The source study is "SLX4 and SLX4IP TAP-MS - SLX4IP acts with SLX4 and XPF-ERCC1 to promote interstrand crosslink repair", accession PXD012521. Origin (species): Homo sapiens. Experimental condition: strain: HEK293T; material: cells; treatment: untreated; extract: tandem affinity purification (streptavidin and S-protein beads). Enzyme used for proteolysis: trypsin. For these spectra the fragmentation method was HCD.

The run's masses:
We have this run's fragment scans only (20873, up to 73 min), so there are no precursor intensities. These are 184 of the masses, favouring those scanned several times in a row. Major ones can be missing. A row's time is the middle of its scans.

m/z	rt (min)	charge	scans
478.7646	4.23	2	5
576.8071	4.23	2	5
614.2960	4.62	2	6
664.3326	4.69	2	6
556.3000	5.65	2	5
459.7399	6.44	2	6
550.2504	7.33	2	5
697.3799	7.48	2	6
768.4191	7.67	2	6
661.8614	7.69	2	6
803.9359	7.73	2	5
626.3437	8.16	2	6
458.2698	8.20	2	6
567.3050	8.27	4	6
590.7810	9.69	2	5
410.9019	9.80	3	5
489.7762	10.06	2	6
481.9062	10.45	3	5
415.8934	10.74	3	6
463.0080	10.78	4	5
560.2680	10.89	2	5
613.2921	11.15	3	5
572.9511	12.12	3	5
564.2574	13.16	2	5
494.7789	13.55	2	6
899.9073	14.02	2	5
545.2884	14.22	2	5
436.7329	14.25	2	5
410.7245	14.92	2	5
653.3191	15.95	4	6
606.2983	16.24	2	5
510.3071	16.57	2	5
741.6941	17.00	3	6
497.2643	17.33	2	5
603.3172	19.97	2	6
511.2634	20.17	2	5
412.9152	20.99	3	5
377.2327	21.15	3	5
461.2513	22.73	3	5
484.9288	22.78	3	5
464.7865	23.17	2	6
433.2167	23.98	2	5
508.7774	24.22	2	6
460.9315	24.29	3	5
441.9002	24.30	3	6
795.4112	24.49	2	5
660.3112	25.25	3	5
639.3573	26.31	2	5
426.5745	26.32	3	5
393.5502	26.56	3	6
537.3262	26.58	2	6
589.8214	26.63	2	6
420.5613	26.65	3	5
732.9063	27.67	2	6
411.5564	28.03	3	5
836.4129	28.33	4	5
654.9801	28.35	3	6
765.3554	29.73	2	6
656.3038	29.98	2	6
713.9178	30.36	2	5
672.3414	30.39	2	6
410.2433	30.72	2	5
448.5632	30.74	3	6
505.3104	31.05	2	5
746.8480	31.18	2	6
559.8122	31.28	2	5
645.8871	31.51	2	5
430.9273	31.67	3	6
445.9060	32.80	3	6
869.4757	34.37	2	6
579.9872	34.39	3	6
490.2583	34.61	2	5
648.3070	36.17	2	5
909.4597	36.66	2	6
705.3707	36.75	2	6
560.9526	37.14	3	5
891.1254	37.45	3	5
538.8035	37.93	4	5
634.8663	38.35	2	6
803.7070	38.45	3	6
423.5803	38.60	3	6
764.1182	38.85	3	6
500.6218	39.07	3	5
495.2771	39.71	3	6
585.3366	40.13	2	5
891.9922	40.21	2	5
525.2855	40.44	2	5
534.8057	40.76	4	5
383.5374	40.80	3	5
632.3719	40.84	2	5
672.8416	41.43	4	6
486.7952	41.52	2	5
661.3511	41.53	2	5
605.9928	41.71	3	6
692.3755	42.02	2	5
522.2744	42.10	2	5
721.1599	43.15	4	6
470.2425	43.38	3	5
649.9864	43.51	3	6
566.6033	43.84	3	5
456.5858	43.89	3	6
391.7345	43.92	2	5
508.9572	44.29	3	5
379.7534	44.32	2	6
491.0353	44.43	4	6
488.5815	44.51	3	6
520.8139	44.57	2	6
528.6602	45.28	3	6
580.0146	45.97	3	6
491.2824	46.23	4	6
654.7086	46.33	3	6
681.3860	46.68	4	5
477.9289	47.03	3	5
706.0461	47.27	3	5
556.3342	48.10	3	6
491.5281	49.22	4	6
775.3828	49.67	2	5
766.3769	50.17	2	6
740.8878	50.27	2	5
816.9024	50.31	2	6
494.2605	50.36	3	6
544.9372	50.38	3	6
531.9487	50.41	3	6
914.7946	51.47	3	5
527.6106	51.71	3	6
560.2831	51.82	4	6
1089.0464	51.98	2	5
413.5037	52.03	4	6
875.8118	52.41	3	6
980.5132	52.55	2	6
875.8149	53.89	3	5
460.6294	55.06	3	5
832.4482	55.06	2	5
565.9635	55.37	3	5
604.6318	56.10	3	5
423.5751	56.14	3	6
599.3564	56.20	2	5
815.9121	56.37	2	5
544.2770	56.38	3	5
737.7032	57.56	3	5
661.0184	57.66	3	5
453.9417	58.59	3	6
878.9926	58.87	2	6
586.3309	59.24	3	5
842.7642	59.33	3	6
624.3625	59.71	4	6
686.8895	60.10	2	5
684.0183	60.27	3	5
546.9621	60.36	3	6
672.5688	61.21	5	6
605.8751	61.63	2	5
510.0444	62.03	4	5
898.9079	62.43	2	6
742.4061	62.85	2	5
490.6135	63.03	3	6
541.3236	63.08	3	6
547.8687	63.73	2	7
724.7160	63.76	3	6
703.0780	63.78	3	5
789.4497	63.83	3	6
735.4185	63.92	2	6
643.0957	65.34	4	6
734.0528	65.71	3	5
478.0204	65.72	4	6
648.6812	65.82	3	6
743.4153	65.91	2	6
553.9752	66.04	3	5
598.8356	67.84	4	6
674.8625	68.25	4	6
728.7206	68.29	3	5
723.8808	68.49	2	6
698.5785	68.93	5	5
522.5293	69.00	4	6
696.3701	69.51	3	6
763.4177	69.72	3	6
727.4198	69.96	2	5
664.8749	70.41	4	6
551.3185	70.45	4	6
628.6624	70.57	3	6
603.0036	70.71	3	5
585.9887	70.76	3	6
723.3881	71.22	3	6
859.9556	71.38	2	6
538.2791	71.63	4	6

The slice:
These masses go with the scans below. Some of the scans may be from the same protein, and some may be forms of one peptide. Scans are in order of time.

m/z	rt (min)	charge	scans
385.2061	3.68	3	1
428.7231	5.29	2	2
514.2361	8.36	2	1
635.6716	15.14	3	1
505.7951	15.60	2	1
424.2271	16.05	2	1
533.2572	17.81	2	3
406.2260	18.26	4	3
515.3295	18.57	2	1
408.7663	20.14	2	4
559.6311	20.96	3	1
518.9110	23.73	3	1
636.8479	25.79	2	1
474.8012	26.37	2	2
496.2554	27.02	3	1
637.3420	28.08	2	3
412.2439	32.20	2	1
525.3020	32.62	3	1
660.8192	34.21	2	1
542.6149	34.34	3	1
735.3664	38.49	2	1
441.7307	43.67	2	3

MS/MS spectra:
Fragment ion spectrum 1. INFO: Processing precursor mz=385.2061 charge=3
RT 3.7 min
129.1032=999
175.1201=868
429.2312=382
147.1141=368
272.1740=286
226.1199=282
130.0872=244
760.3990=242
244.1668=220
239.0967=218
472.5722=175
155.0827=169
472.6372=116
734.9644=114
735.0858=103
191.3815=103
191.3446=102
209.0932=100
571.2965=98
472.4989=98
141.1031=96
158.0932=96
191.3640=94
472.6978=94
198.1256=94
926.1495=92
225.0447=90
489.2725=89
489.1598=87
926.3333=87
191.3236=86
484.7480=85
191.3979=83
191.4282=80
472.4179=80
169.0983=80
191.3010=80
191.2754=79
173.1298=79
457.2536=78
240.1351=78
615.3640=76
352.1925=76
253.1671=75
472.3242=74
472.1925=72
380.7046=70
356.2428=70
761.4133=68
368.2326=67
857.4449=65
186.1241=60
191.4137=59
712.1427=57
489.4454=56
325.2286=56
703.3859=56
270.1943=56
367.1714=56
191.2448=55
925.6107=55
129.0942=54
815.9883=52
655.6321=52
First choice: APQPGPSRSEK
Confidence: 0.99
What each peak is:
* 147.1141 = y1+
* 703.3859 = y6+
* 352.1925 = y6++
* 760.3990 = y7+
* 380.7046 = y7++
* 857.4449 = y8+
* 429.2312 = y8++
* 169.0983 = b2+
* 129.1032 = y1-H2O+
* 130.0872 = y1-NH3+
* 484.7480 = y9-NH3++
* 141.1031 = a2+

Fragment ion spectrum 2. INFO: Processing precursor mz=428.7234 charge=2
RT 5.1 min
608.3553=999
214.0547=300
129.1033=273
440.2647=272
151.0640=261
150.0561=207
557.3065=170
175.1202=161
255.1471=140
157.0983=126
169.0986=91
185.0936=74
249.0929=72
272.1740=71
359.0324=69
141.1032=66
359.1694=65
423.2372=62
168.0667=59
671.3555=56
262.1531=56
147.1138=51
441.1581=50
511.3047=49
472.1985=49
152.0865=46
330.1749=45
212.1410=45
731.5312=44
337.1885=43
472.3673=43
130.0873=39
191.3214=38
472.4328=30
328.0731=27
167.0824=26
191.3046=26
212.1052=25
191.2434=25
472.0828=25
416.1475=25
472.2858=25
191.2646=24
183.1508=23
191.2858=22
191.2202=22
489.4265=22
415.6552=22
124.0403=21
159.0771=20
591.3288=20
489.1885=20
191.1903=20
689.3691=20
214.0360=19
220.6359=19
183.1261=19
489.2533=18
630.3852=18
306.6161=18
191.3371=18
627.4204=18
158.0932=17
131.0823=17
First choice: TM[Oxidation]PAPAPR
Confidence: 0.99
What each peak is:
* 175.1202 = y1+
* 272.1740 = y2+
* 440.2647 = y4+
* 220.6359 = y4++
* 511.3047 = y5+
* 608.3553 = y6+
* 249.0929 = b2+
* 158.0932 = y1-NH3+
* 255.1471 = y2-NH3+
* 423.2372 = y4-NH3+
* 591.3288 = y6-NH3+
* 185.0936 = b2-CH4SO+
* 337.1885 = PAPA internal

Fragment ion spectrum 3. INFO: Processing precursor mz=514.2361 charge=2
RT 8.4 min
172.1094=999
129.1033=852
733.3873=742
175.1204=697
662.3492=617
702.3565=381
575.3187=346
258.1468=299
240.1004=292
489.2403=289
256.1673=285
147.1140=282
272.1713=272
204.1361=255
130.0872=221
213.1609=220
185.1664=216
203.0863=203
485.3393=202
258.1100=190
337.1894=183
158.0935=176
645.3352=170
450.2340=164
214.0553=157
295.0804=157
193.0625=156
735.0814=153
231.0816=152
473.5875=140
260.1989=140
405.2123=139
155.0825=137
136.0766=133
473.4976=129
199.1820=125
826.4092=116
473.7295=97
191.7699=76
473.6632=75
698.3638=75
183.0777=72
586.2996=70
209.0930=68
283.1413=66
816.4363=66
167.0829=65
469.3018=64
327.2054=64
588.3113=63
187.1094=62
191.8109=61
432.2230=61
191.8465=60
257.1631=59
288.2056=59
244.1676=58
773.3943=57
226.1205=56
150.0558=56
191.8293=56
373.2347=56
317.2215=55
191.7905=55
First choice: M[Oxidation]M[Oxidation]ASGLTER
Confidence: 0.99
What each peak is:
* 175.1204 = y1+
* 405.2123 = y3+
* 575.3187 = y5+
* 662.3492 = y6+
* 733.3873 = y7+
* 295.0804 = b2+
* 158.0935 = y1-NH3+
* 231.0816 = b2-CH4SO+
* 258.1468 = SGL internal

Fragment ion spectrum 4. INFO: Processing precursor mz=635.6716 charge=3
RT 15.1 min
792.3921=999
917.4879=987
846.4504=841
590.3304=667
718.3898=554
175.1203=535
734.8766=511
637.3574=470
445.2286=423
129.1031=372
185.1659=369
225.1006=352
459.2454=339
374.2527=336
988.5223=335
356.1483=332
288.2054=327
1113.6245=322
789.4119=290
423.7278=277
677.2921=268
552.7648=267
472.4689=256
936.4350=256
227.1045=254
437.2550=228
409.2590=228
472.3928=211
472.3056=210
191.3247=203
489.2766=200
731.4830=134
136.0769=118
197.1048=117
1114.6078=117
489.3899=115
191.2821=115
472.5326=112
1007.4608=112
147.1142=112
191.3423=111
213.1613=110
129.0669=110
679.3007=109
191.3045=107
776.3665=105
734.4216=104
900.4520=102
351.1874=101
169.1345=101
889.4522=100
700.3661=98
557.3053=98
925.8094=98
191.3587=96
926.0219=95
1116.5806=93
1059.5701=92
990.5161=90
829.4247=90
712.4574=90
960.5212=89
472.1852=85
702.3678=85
First choice: LVSHPEEPVAGAQTDRAK
Confidence: 0.99
What each peak is:
* 147.1142 = y1+
* 374.2527 = y3+
* 489.2766 = y4+
* 590.3304 = y5+
* 718.3898 = y6+
* 789.4119 = y7+
* 846.4504 = y8+
* 423.7278 = y8++
* 917.4879 = y9+
* 459.2454 = y9++
* 1113.6245 = y11+
* 557.3053 = y11++
* 734.8766 = y14++
* 213.1613 = b2+
* 437.2550 = b4+
* 792.3921 = b7+
* 889.4522 = b8+
* 445.2286 = b8++
* 988.5223 = b9+
* 1059.5701 = b10+
* 1116.5806 = b11+
* 129.1031 = y1-H2O+
* 700.3661 = y6-H2O+
* 351.1874 = y6-NH3++
* 829.4247 = y8-NH3+
* 900.4520 = y9-NH3+
* 185.1659 = a2+
* 409.2590 = a4+
* 960.5212 = a9+
* 129.0669 = AG internal
* 197.1048 = SH-CO internal
* 225.1006 = SH internal
* 227.1045 = PE internal
* 356.1483 = PEE internal

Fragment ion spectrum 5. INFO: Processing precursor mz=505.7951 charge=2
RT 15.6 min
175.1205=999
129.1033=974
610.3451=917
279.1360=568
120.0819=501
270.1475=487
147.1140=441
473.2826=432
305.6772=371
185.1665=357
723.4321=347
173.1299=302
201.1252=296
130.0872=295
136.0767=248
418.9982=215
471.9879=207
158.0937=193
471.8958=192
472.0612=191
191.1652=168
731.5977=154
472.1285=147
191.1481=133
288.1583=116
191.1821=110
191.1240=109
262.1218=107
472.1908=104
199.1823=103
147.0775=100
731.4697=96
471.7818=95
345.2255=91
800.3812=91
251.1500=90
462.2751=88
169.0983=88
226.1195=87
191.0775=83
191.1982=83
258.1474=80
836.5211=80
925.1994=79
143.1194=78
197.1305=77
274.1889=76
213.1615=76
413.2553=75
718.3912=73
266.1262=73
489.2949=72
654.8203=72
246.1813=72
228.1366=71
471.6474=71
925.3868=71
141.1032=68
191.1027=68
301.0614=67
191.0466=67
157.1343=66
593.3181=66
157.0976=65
First choice: SSLIHQGIR
Confidence: 0.99
What each peak is:
* 175.1205 = y1+
* 345.2255 = y3+
* 473.2826 = y4+
* 610.3451 = y5+
* 305.6772 = y5++
* 723.4321 = y6+
* 836.5211 = y7+
* 462.2751 = y8++
* 288.1583 = b3+
* 158.0937 = y1-NH3+
* 593.3181 = y5-NH3+
* 270.1475 = b3-H2O+
* 147.0775 = a2+

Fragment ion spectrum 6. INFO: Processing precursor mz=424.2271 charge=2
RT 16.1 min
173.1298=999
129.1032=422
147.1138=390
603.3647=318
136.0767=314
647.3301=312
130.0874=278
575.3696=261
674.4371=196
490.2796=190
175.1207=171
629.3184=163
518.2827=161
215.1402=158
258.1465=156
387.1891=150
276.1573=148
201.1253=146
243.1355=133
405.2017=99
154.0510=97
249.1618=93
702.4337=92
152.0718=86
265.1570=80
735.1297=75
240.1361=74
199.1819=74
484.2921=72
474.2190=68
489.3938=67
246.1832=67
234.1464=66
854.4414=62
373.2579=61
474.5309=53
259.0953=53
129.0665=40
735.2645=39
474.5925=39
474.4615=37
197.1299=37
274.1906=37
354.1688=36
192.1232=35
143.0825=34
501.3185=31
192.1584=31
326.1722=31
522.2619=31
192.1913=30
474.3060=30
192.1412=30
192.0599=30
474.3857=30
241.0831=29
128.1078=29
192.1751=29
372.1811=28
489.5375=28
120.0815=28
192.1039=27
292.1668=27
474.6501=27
First choice: SLEIEEK
Confidence: 0.90
What each peak is:
* 147.1138 = y1+
* 276.1573 = y2+
* 405.2017 = y3+
* 518.2827 = y4+
* 647.3301 = y5+
* 201.1253 = b2+
* 129.1032 = y1-H2O+
* 130.0874 = y1-NH3+
* 258.1465 = y2-H2O+
* 387.1891 = y3-H2O+
* 629.3184 = y5-H2O+
* 173.1298 = a2+
* 215.1402 = LE-CO internal
* 241.0831 = EE-H2O internal
* 243.1355 = LE internal
* 259.0953 = EE internal
* 354.1688 = EIE-H2O internal
* 372.1811 = EIE internal

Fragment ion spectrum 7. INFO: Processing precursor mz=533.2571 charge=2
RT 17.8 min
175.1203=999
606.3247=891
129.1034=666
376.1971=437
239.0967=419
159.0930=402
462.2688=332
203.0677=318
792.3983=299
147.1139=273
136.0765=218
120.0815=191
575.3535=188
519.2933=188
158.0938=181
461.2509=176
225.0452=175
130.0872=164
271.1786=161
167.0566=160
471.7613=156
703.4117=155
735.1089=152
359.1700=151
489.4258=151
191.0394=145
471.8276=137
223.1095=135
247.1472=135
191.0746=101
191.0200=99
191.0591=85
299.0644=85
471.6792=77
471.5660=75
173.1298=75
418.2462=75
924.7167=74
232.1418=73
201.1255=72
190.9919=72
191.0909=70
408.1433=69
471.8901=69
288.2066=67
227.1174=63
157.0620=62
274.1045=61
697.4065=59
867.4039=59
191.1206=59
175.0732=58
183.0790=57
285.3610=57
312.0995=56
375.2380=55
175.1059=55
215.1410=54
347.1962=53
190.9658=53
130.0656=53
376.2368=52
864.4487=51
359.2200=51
First choice: SDAWSTTAAR
Confidence: 0.99
What each peak is:
* 175.1203 = y1+
* 418.2462 = y4+
* 519.2933 = y5+
* 606.3247 = y6+
* 792.3983 = y7+
* 203.0677 = b2+
* 274.1045 = b3+
* 158.0938 = y1-NH3+
* 175.0732 = a2+
* 159.0930 = immonium W

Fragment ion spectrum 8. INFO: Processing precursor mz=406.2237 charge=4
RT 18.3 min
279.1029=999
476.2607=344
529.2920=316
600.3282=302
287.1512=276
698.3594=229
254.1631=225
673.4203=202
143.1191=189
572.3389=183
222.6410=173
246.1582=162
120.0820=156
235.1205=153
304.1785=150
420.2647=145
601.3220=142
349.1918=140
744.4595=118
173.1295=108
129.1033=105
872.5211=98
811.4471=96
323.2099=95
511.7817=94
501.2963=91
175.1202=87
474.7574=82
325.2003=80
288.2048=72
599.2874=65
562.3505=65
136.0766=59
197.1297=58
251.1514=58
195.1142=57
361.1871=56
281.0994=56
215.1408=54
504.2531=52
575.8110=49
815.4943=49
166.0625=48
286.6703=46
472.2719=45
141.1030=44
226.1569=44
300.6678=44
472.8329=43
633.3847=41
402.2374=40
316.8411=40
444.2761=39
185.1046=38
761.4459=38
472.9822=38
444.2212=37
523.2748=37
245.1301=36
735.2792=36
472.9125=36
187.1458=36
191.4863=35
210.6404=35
First choice: ELQNRRAGPATSPPK
Confidence: 0.60
What each peak is:
* 529.2920 = y5+
* 600.3282 = y6+
* 300.6678 = y6++
* 349.1918 = y7++

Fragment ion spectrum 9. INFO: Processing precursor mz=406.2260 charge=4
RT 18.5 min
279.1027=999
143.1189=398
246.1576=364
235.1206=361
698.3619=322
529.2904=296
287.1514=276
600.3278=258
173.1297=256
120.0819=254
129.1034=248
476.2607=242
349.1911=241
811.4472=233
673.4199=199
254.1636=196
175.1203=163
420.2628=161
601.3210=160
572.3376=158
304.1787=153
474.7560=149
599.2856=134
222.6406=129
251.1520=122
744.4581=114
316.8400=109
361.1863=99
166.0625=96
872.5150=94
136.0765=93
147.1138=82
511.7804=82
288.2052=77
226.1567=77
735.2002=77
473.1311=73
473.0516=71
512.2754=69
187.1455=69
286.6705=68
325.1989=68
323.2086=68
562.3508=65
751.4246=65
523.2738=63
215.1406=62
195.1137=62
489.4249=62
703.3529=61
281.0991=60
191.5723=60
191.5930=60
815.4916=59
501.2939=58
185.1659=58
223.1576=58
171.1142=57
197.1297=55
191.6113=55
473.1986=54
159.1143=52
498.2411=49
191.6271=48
First choice: ELQNRRAGPATSPPK
Confidence: 0.90
What each peak is:
* 147.1138 = y1+
* 171.1142 = y3++
* 529.2904 = y5+
* 600.3278 = y6+
* 349.1911 = y7++
* 511.7804 = b9++
* 129.1034 = y1-H2O+
* 323.2086 = y3-H2O+
* 512.2754 = y5-NH3+
* 215.1406 = a2+

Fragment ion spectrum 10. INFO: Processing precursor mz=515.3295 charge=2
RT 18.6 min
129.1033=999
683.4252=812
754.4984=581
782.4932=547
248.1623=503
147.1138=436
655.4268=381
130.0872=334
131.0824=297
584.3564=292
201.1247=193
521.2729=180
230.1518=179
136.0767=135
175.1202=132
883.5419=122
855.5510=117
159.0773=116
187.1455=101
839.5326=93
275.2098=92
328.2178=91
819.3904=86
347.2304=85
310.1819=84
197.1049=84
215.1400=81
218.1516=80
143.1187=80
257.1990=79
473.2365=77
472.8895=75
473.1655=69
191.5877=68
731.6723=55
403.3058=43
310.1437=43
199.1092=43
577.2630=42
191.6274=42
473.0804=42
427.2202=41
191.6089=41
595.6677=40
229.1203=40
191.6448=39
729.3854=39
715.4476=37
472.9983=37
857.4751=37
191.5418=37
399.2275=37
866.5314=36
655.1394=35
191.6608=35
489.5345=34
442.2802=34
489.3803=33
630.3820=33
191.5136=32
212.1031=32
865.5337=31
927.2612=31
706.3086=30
First choice: GRILSGVVTK
Confidence: 0.90
What each peak is:
* 147.1138 = y1+
* 248.1623 = y2+
* 347.2304 = y3+
* 584.3564 = b6+
* 683.4252 = b7+
* 782.4932 = b8+
* 883.5419 = b9+
* 129.1033 = y1-H2O+
* 130.0872 = y1-NH3+
* 230.1518 = y2-H2O+
* 197.1049 = b2-NH3+
* 865.5337 = b9-H2O+
* 655.4268 = a7+
* 754.4984 = a8+
* 855.5510 = a9+
* 201.1247 = LS internal

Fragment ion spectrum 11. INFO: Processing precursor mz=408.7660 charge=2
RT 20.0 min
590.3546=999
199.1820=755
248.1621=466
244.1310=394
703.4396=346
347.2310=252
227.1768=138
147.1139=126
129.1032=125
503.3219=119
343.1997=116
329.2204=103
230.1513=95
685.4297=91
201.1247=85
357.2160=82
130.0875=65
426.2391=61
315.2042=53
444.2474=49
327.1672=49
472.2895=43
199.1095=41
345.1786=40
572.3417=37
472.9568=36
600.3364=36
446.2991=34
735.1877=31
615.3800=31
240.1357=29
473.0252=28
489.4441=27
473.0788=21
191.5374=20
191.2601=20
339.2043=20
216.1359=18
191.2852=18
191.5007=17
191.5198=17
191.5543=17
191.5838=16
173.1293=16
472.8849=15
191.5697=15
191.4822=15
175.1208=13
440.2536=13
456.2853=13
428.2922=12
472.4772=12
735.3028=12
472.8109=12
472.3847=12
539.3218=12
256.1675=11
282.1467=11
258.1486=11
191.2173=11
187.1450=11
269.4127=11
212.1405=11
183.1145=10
Relative to scan 10, this peptide measures about 213.13 Da lighter. Shared peaks include that scan's y1+, y2+ and y3+.
First choice: ILSGVVTK
Confidence: 0.99
What each peak is:
* 147.1139 = y1+
* 248.1621 = y2+
* 347.2310 = y3+
* 446.2991 = y4+
* 503.3219 = y5+
* 590.3546 = y6+
* 703.4396 = y7+
* 227.1768 = b2+
* 129.1032 = y1-H2O+
* 130.0875 = y1-NH3+
* 230.1513 = y2-H2O+
* 329.2204 = y3-H2O+
* 428.2922 = y4-H2O+
* 572.3417 = y6-H2O+
* 685.4297 = y7-H2O+
* 199.1820 = a2+
* 173.1293 = LS-CO internal
* 183.1145 = LS-H2O internal
* 201.1247 = LS internal
* 240.1357 = LSG-H2O internal
* 244.1310 = SGV internal
* 256.1675 = GVV internal
* 258.1486 = LSG internal
* 343.1997 = SGVV internal
* 357.2160 = LSGV internal

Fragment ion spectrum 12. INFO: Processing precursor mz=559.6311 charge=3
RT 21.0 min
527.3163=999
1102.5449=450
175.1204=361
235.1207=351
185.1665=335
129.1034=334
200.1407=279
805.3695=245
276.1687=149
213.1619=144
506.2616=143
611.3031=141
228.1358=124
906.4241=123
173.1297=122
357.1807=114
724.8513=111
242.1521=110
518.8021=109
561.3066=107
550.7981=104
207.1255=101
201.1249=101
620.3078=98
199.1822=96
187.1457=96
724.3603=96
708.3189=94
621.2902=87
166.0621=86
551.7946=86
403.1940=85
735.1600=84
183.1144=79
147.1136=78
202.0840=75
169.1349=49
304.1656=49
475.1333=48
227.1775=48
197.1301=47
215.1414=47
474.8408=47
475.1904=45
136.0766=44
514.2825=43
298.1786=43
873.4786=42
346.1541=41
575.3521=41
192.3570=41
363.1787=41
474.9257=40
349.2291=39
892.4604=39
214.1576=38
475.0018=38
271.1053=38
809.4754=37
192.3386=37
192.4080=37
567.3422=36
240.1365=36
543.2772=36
First choice: VLQPHPVTPSDTETR
Confidence: 0.99
What each peak is:
* 175.1204 = y1+
* 276.1687 = y2+
* 506.2616 = y4+
* 621.2902 = y5+
* 708.3189 = y6+
* 805.3695 = y7+
* 403.1940 = y7++
* 906.4241 = y8+
* 1102.5449 = y10+
* 620.3078 = y11++
* 213.1619 = b2+
* 346.1541 = y6-NH3++
* 611.3031 = y11-H2O++
* 185.1665 = a2+
* 298.1786 = PVT internal
* 363.1787 = QPH internal

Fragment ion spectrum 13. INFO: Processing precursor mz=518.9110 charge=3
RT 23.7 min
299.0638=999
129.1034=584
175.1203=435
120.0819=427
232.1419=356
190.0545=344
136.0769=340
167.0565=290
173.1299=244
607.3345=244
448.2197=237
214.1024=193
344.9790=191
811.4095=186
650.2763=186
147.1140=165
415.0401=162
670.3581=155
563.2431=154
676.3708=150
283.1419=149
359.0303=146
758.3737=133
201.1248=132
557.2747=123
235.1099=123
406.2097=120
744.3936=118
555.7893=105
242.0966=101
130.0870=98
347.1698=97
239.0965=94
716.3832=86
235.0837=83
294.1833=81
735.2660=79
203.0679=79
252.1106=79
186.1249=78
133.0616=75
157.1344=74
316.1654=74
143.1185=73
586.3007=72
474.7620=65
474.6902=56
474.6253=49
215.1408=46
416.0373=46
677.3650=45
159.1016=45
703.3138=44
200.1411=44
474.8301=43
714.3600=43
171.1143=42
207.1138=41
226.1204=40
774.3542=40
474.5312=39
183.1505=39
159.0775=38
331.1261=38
First choice: GKASEGLDFSDTN[Deamidated]GR
Confidence: 0.99
What each peak is:
* 175.1203 = y1+
* 232.1419 = y2+
* 347.1698 = y3+
* 448.2197 = y4+
* 563.2431 = y5+
* 650.2763 = y6+
* 186.1249 = b2+
* 758.3737 = b8+
* 120.0819 = immonium F

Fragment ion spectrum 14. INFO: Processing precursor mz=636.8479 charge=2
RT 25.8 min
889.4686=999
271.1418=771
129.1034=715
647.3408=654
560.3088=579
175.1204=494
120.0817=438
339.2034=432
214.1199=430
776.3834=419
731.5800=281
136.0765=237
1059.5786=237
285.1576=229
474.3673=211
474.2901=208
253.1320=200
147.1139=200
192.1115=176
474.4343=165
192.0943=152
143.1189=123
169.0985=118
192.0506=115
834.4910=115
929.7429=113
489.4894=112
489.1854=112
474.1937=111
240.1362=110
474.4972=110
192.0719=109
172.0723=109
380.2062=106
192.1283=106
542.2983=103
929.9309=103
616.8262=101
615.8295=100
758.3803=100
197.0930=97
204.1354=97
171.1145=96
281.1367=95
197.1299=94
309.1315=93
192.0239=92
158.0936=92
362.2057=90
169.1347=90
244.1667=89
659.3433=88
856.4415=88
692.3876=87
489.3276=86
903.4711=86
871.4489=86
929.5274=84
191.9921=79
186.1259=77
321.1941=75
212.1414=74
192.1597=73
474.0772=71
First choice: VNGILESPTGTGK
Confidence: 0.99
What each peak is:
* 147.1139 = y1+
* 204.1354 = y2+
* 362.2057 = y4+
* 560.3088 = y6+
* 647.3408 = y7+
* 776.3834 = y8+
* 889.4686 = y9+
* 1059.5786 = y11+
* 214.1199 = b2+
* 271.1418 = b3+
* 129.1034 = y1-H2O+
* 542.2983 = y6-H2O+
* 758.3803 = y8-H2O+
* 197.0930 = b2-NH3+
* 253.1320 = b3-H2O+
* 186.1259 = a2+
* 143.1189 = GI-CO internal
* 171.1145 = GI internal
* 172.0723 = NG internal
* 285.1576 = NGI internal

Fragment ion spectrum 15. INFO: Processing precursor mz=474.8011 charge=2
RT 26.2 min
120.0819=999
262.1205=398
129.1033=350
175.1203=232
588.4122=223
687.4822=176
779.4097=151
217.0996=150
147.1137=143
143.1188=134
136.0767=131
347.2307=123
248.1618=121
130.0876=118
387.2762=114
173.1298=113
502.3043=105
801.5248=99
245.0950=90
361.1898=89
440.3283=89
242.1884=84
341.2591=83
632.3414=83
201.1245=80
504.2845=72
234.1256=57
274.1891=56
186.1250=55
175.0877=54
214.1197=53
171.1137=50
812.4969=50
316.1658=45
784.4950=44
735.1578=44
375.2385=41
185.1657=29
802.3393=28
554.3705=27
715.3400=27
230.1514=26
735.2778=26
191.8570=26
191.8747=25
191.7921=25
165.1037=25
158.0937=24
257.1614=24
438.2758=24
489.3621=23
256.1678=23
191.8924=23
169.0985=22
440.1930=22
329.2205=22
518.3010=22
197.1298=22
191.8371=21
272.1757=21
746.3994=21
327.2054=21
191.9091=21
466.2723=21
First choice: FNVLKVTK
Confidence: 0.99
What each peak is:
* 147.1137 = y1+
* 248.1618 = y2+
* 347.2307 = y3+
* 588.4122 = y5+
* 687.4822 = y6+
* 801.5248 = y7+
* 262.1205 = b2+
* 361.1898 = b3+
* 129.1033 = y1-H2O+
* 130.0876 = y1-NH3+
* 230.1514 = y2-H2O+
* 329.2205 = y3-H2O+
* 784.4950 = y7-NH3+
* 245.0950 = b2-NH3+
* 234.1256 = a2+
* 173.1298 = VT-CO internal
* 186.1250 = NV-CO internal
* 201.1245 = VT internal
* 214.1197 = NV internal
* 242.1884 = LK internal
* 327.2054 = NVL internal
* 341.2591 = VLK internal
* 440.3283 = VLKV internal
* 120.0819 = immonium F

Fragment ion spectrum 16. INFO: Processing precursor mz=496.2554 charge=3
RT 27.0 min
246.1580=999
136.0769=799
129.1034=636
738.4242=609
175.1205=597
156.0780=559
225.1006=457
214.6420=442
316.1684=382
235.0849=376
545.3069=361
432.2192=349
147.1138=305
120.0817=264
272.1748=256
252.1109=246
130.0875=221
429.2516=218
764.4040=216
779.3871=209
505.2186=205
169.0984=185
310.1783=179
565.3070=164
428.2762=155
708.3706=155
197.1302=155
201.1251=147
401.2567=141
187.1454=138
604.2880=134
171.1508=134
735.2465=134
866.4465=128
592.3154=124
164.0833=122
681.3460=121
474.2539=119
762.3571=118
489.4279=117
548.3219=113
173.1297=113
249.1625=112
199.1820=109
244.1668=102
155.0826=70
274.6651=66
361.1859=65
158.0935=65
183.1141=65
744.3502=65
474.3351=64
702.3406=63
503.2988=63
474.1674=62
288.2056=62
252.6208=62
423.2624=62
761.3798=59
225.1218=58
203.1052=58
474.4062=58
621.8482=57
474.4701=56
First choice: QGQHAVSAYLADAR
Confidence: 0.99
What each peak is:
* 175.1205 = y1+
* 246.1580 = y2+
* 361.1859 = y3+
* 432.2192 = y4+
* 545.3069 = y5+
* 708.3706 = y6+
* 866.4465 = y8+
* 779.3871 = b8+
* 474.2539 = y9-H2O++
* 505.2186 = b5-NH3+
* 252.6208 = b5-H2O++
* 604.2880 = b6-NH3+
* 761.3798 = b8-H2O+
* 762.3571 = b8-NH3+
* 158.0935 = a2+
* 136.0769 = immonium Y

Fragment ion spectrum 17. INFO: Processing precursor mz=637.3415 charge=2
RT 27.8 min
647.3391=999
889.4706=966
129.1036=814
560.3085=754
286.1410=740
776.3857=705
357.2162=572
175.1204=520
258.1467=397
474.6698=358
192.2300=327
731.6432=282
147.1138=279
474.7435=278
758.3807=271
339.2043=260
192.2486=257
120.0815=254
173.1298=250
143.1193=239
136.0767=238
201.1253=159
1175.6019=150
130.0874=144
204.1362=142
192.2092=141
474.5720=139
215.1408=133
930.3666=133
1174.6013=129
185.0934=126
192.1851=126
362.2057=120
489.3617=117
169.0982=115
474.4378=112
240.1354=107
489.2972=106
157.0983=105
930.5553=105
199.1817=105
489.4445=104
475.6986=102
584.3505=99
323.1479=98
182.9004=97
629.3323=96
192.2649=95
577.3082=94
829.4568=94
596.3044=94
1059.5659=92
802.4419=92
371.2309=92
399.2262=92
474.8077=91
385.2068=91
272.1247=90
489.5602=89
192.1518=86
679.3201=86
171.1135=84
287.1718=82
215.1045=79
Against scan 14, the neutral mass is about 0.99 Da heavier. Shared peaks include that scan's y1+, y2+, y4+, y6+, y7+, y8+, y9+ and y11+. Moved by the same mass: that scan's b2+ to 215.1045, b3+ to 272.1247.
First choice: VN[Deamidated]GILESPTGTGK
Confidence: 0.99
What each peak is:
* 147.1138 = y1+
* 204.1362 = y2+
* 362.2057 = y4+
* 560.3085 = y6+
* 647.3391 = y7+
* 776.3857 = y8+
* 889.4706 = y9+
* 1059.5659 = y11+
* 1174.6013 = y12+
* 215.1045 = b2+
* 272.1247 = b3+
* 385.2068 = b4+
* 129.1036 = y1-H2O+
* 130.0874 = y1-NH3+
* 287.1718 = y3-H2O+
* 629.3323 = y7-H2O+
* 758.3807 = y8-H2O+
* 357.2162 = a4+
* 286.1410 = N[Deamidated]GI internal
* 399.2262 = N[Deamidated]GIL internal
* 1175.6019 = y12+ M+1

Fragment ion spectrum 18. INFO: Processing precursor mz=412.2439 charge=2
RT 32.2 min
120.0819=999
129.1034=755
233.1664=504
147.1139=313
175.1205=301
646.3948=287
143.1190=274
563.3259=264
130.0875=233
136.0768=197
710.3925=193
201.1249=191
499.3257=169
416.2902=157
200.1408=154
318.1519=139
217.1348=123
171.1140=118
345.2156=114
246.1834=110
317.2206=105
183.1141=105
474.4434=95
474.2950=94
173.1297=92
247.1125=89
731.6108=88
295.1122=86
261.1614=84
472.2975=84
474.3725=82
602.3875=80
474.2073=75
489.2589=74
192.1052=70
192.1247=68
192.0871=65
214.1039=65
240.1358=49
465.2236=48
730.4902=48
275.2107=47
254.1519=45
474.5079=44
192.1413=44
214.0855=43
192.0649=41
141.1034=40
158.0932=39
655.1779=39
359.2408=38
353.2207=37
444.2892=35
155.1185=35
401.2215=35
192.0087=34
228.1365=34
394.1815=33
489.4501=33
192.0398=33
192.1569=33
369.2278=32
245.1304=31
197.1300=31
First choice: LFM[Oxidation]VAVK
Confidence: 0.99
What each peak is:
* 147.1139 = y1+
* 246.1834 = y2+
* 317.2206 = y3+
* 416.2902 = y4+
* 563.3259 = y5+
* 710.3925 = y6+
* 261.1614 = b2+
* 129.1034 = y1-H2O+
* 130.0875 = y1-NH3+
* 499.3257 = y5-CH4SO+
* 646.3948 = y6-CH4SO+
* 489.2589 = b4-H2O+
* 233.1664 = a2+
* 318.1519 = M[Oxidation]VA internal
* 394.1815 = FM[Oxidation]V internal
* 465.2236 = FM[Oxidation]VA internal
* 120.0819 = immonium F

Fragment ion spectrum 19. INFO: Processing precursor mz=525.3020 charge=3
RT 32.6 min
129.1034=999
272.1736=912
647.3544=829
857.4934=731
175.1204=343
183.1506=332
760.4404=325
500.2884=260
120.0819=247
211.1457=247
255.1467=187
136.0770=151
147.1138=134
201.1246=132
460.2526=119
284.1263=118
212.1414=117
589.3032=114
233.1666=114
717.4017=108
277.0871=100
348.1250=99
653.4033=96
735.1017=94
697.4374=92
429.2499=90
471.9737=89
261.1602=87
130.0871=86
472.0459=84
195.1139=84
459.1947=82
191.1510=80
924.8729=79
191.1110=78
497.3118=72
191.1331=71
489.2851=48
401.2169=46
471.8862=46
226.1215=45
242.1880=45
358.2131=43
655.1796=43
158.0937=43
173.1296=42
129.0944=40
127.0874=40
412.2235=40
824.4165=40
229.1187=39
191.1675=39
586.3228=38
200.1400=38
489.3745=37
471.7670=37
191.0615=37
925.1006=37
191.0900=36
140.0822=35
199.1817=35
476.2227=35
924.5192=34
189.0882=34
First choice: KM[Oxidation]EALKPLFVEPR
Confidence: 0.99
What each peak is:
* 175.1204 = y1+
* 272.1736 = y2+
* 401.2169 = y3+
* 500.2884 = y4+
* 647.3544 = y5+
* 760.4404 = y6+
* 857.4934 = y7+
* 429.2499 = y7++
* 476.2227 = b4+
* 589.3032 = b5+
* 717.4017 = b6+
* 158.0937 = y1-NH3+
* 255.1467 = y2-NH3+
* 212.1414 = b2-CH4SO+
* 412.2235 = b4-CH4SO+
* 459.1947 = b4-NH3+
* 653.4033 = b6-CH4SO+
* 183.1506 = PL-CO internal
* 201.1246 = VE-CO internal
* 211.1457 = PL internal
* 229.1187 = VE internal
* 233.1666 = LF-CO internal
* 242.1880 = LK internal
* 261.1602 = LF internal
* 277.0871 = M[Oxidation]E internal
* 348.1250 = M[Oxidation]EA internal
* 358.2131 = PLF internal
* 120.0819 = immonium F

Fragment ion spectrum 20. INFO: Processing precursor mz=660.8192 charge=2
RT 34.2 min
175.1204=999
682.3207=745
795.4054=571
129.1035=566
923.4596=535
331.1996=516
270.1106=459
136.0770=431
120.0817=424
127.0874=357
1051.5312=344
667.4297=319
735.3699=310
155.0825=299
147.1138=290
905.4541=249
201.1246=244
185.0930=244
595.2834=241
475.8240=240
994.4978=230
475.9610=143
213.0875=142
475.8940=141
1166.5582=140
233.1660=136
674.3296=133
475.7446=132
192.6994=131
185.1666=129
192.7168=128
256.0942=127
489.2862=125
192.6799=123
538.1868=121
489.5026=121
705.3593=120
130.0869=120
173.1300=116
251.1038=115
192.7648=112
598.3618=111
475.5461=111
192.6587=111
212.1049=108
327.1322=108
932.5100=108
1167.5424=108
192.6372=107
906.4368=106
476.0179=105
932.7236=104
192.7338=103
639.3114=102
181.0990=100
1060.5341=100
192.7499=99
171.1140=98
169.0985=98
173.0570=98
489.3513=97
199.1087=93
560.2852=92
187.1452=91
First choice: GPDGAQLSSAFDR
Confidence: 0.99
What each peak is:
* 175.1204 = y1+
* 595.2834 = y5+
* 682.3207 = y6+
* 795.4054 = y7+
* 923.4596 = y8+
* 994.4978 = y9+
* 1051.5312 = y10+
* 1166.5582 = y11+
* 155.0825 = b2+
* 270.1106 = b3+
* 327.1322 = b4+
* 639.3114 = b7+
* 905.4541 = y8-H2O+
* 906.4368 = y8-NH3+
* 127.0874 = a2+
* 173.0570 = DG internal
* 173.1300 = LS-CO internal
* 185.0930 = PD-CO internal
* 201.1246 = LS internal
* 213.0875 = PD internal
* 120.0817 = immonium F

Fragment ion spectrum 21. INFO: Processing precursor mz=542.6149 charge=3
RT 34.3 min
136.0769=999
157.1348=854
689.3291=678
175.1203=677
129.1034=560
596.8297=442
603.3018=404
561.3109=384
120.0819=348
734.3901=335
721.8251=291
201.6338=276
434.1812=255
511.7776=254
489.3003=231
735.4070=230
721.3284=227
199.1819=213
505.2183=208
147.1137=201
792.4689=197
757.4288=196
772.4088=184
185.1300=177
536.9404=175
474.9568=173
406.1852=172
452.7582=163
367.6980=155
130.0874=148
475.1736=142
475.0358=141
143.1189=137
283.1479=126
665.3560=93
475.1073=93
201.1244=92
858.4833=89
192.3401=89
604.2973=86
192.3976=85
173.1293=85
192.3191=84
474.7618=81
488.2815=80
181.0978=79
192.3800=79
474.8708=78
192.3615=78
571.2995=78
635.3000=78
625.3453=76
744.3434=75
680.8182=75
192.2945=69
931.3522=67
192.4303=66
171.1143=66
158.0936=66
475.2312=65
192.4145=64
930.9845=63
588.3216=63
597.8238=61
First choice: [Gln->pyro-Glu]-QGQHAVSAYLADARR
Confidence: 0.99
What each peak is:
* 175.1203 = y1+
* 201.6338 = y3++
* 588.3216 = y5+
* 511.7776 = y9++
* 561.3109 = y10++
* 596.8297 = y11++
* 665.3560 = y12++
* 434.1812 = b4+
* 505.2183 = b5+
* 158.0936 = y1-NH3+
* 571.2995 = y5-NH3+
* 744.3434 = b8-H2O+
* 406.1852 = a4+
* 536.9404 = prec-NH3+++
* 136.0769 = immonium Y

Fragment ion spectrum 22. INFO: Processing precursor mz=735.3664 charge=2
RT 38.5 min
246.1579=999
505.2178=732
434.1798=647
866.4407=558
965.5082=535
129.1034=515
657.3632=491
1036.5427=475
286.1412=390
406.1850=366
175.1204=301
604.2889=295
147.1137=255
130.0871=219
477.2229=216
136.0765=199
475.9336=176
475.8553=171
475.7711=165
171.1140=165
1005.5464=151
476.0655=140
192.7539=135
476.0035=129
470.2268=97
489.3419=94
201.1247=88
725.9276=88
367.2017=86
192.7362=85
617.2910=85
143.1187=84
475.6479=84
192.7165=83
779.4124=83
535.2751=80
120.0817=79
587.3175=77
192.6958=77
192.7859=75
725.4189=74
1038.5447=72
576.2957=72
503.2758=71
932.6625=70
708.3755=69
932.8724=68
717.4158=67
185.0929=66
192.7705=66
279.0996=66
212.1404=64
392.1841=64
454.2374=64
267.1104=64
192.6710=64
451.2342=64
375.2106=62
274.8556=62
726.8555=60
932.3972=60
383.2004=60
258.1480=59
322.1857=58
Against scan 16, the neutral mass is about 17.03 Da lighter. The peaks in common include scan 16's y1+, y2+, y6+ and y8+.
First choice: [Gln->pyro-Glu]-QGQHAVSAYLADAR
Confidence: 0.99
What each peak is:
* 175.1204 = y1+
* 246.1579 = y2+
* 708.3755 = y6+
* 779.4124 = y7+
* 866.4407 = y8+
* 965.5082 = y9+
* 1036.5427 = y10+
* 587.3175 = y11++
* 434.1798 = b4+
* 505.2178 = b5+
* 604.2889 = b6+
* 406.1850 = a4+
* 477.2229 = a5+
* 576.2957 = a6+
* 726.8555 = prec-NH3++
* 143.1187 = AV-CO internal
* 171.1140 = AV internal
* 258.1480 = AVS internal
* 136.0765 = immonium Y

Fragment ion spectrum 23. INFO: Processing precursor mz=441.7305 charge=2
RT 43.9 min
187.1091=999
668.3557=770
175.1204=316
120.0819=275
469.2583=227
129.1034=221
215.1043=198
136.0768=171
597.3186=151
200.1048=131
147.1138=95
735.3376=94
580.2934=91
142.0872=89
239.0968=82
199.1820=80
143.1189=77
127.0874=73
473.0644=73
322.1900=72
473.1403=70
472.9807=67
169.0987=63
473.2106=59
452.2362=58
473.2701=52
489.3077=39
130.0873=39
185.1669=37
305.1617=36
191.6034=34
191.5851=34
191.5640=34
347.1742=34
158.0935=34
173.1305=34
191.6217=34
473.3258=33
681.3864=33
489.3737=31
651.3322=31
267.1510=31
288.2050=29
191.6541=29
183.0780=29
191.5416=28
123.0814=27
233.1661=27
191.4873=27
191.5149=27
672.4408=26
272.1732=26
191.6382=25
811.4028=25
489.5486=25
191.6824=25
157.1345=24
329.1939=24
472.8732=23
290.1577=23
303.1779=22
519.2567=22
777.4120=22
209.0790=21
First choice: DVAQFFR
Confidence: 0.99
What each peak is:
* 175.1204 = y1+
* 322.1900 = y2+
* 469.2583 = y3+
* 597.3186 = y4+
* 668.3557 = y5+
* 215.1043 = b2+
* 158.0935 = y1-NH3+
* 305.1617 = y2-NH3+
* 452.2362 = y3-NH3+
* 580.2934 = y4-NH3+
* 651.3322 = y5-NH3+
* 187.1091 = a2+
* 200.1048 = AQ internal
* 347.1742 = AQF internal
* 120.0819 = immonium F

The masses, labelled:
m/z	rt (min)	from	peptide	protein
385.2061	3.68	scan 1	APQPGPSRSEK	RTEL1
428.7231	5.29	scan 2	TM[Oxidation]PAPAPR	RTEL1
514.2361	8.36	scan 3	M[Oxidation]M[Oxidation]ASGLTER	ABCF2
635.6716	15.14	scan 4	LVSHPEEPVAGAQTDRAK	RTEL1
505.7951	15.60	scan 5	SSLIHQGIR	CDC20
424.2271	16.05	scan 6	SLEIEEK	PPP2R2A (or a close relative)
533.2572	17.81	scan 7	SDAWSTTAAR	RTEL1
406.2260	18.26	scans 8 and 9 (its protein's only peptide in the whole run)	ELQNRRAGPATSPPK	URB1 (rests on one peptide)
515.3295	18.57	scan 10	GRILSGVVTK	RPS11
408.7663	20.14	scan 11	ILSGVVTK	RPS11
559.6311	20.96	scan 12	VLQPHPVTPSDTETR	GEMIN4
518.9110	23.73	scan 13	GKASEGLDFSDTN[Deamidated]GR	RTEL1
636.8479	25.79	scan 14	VNGILESPTGTGK	RTEL1
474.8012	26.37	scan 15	FNVLKVTK	RPS11
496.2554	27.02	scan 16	QGQHAVSAYLADAR	RTEL1
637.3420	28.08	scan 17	VN[Deamidated]GILESPTGTGK	RTEL1
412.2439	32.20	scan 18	LFM[Oxidation]VAVK	RTEL1
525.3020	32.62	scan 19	KM[Oxidation]EALKPLFVEPR	RTEL1
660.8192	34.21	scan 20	GPDGAQLSSAFDR	RTEL1
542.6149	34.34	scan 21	[Gln->pyro-Glu]-QGQHAVSAYLADARR	RTEL1
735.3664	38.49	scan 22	[Gln->pyro-Glu]-QGQHAVSAYLADAR	RTEL1
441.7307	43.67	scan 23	DVAQFFR	RTEL1

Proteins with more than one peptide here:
- Scans 1, 2, 4, 7, 13, 14, 16, 17, 18, 19, 20, 21, 22 and 23: 12 peptides of Regulator of telomere elongation helicase 1 (RTEL1, Q9NZ71). These scans cover residues 36-48, 438-447, 519-531, 581-593, 625-639, 744-750, 755-762, 880-904, 1055-1069 and 1163-1173 of its 1219 residues.
- Scans 10, 11 and 15: 3 peptides of Small ribosomal subunit protein uS17 (RPS11, P62280). These scans cover residues 70-79 and 140-147 of its 158 residues.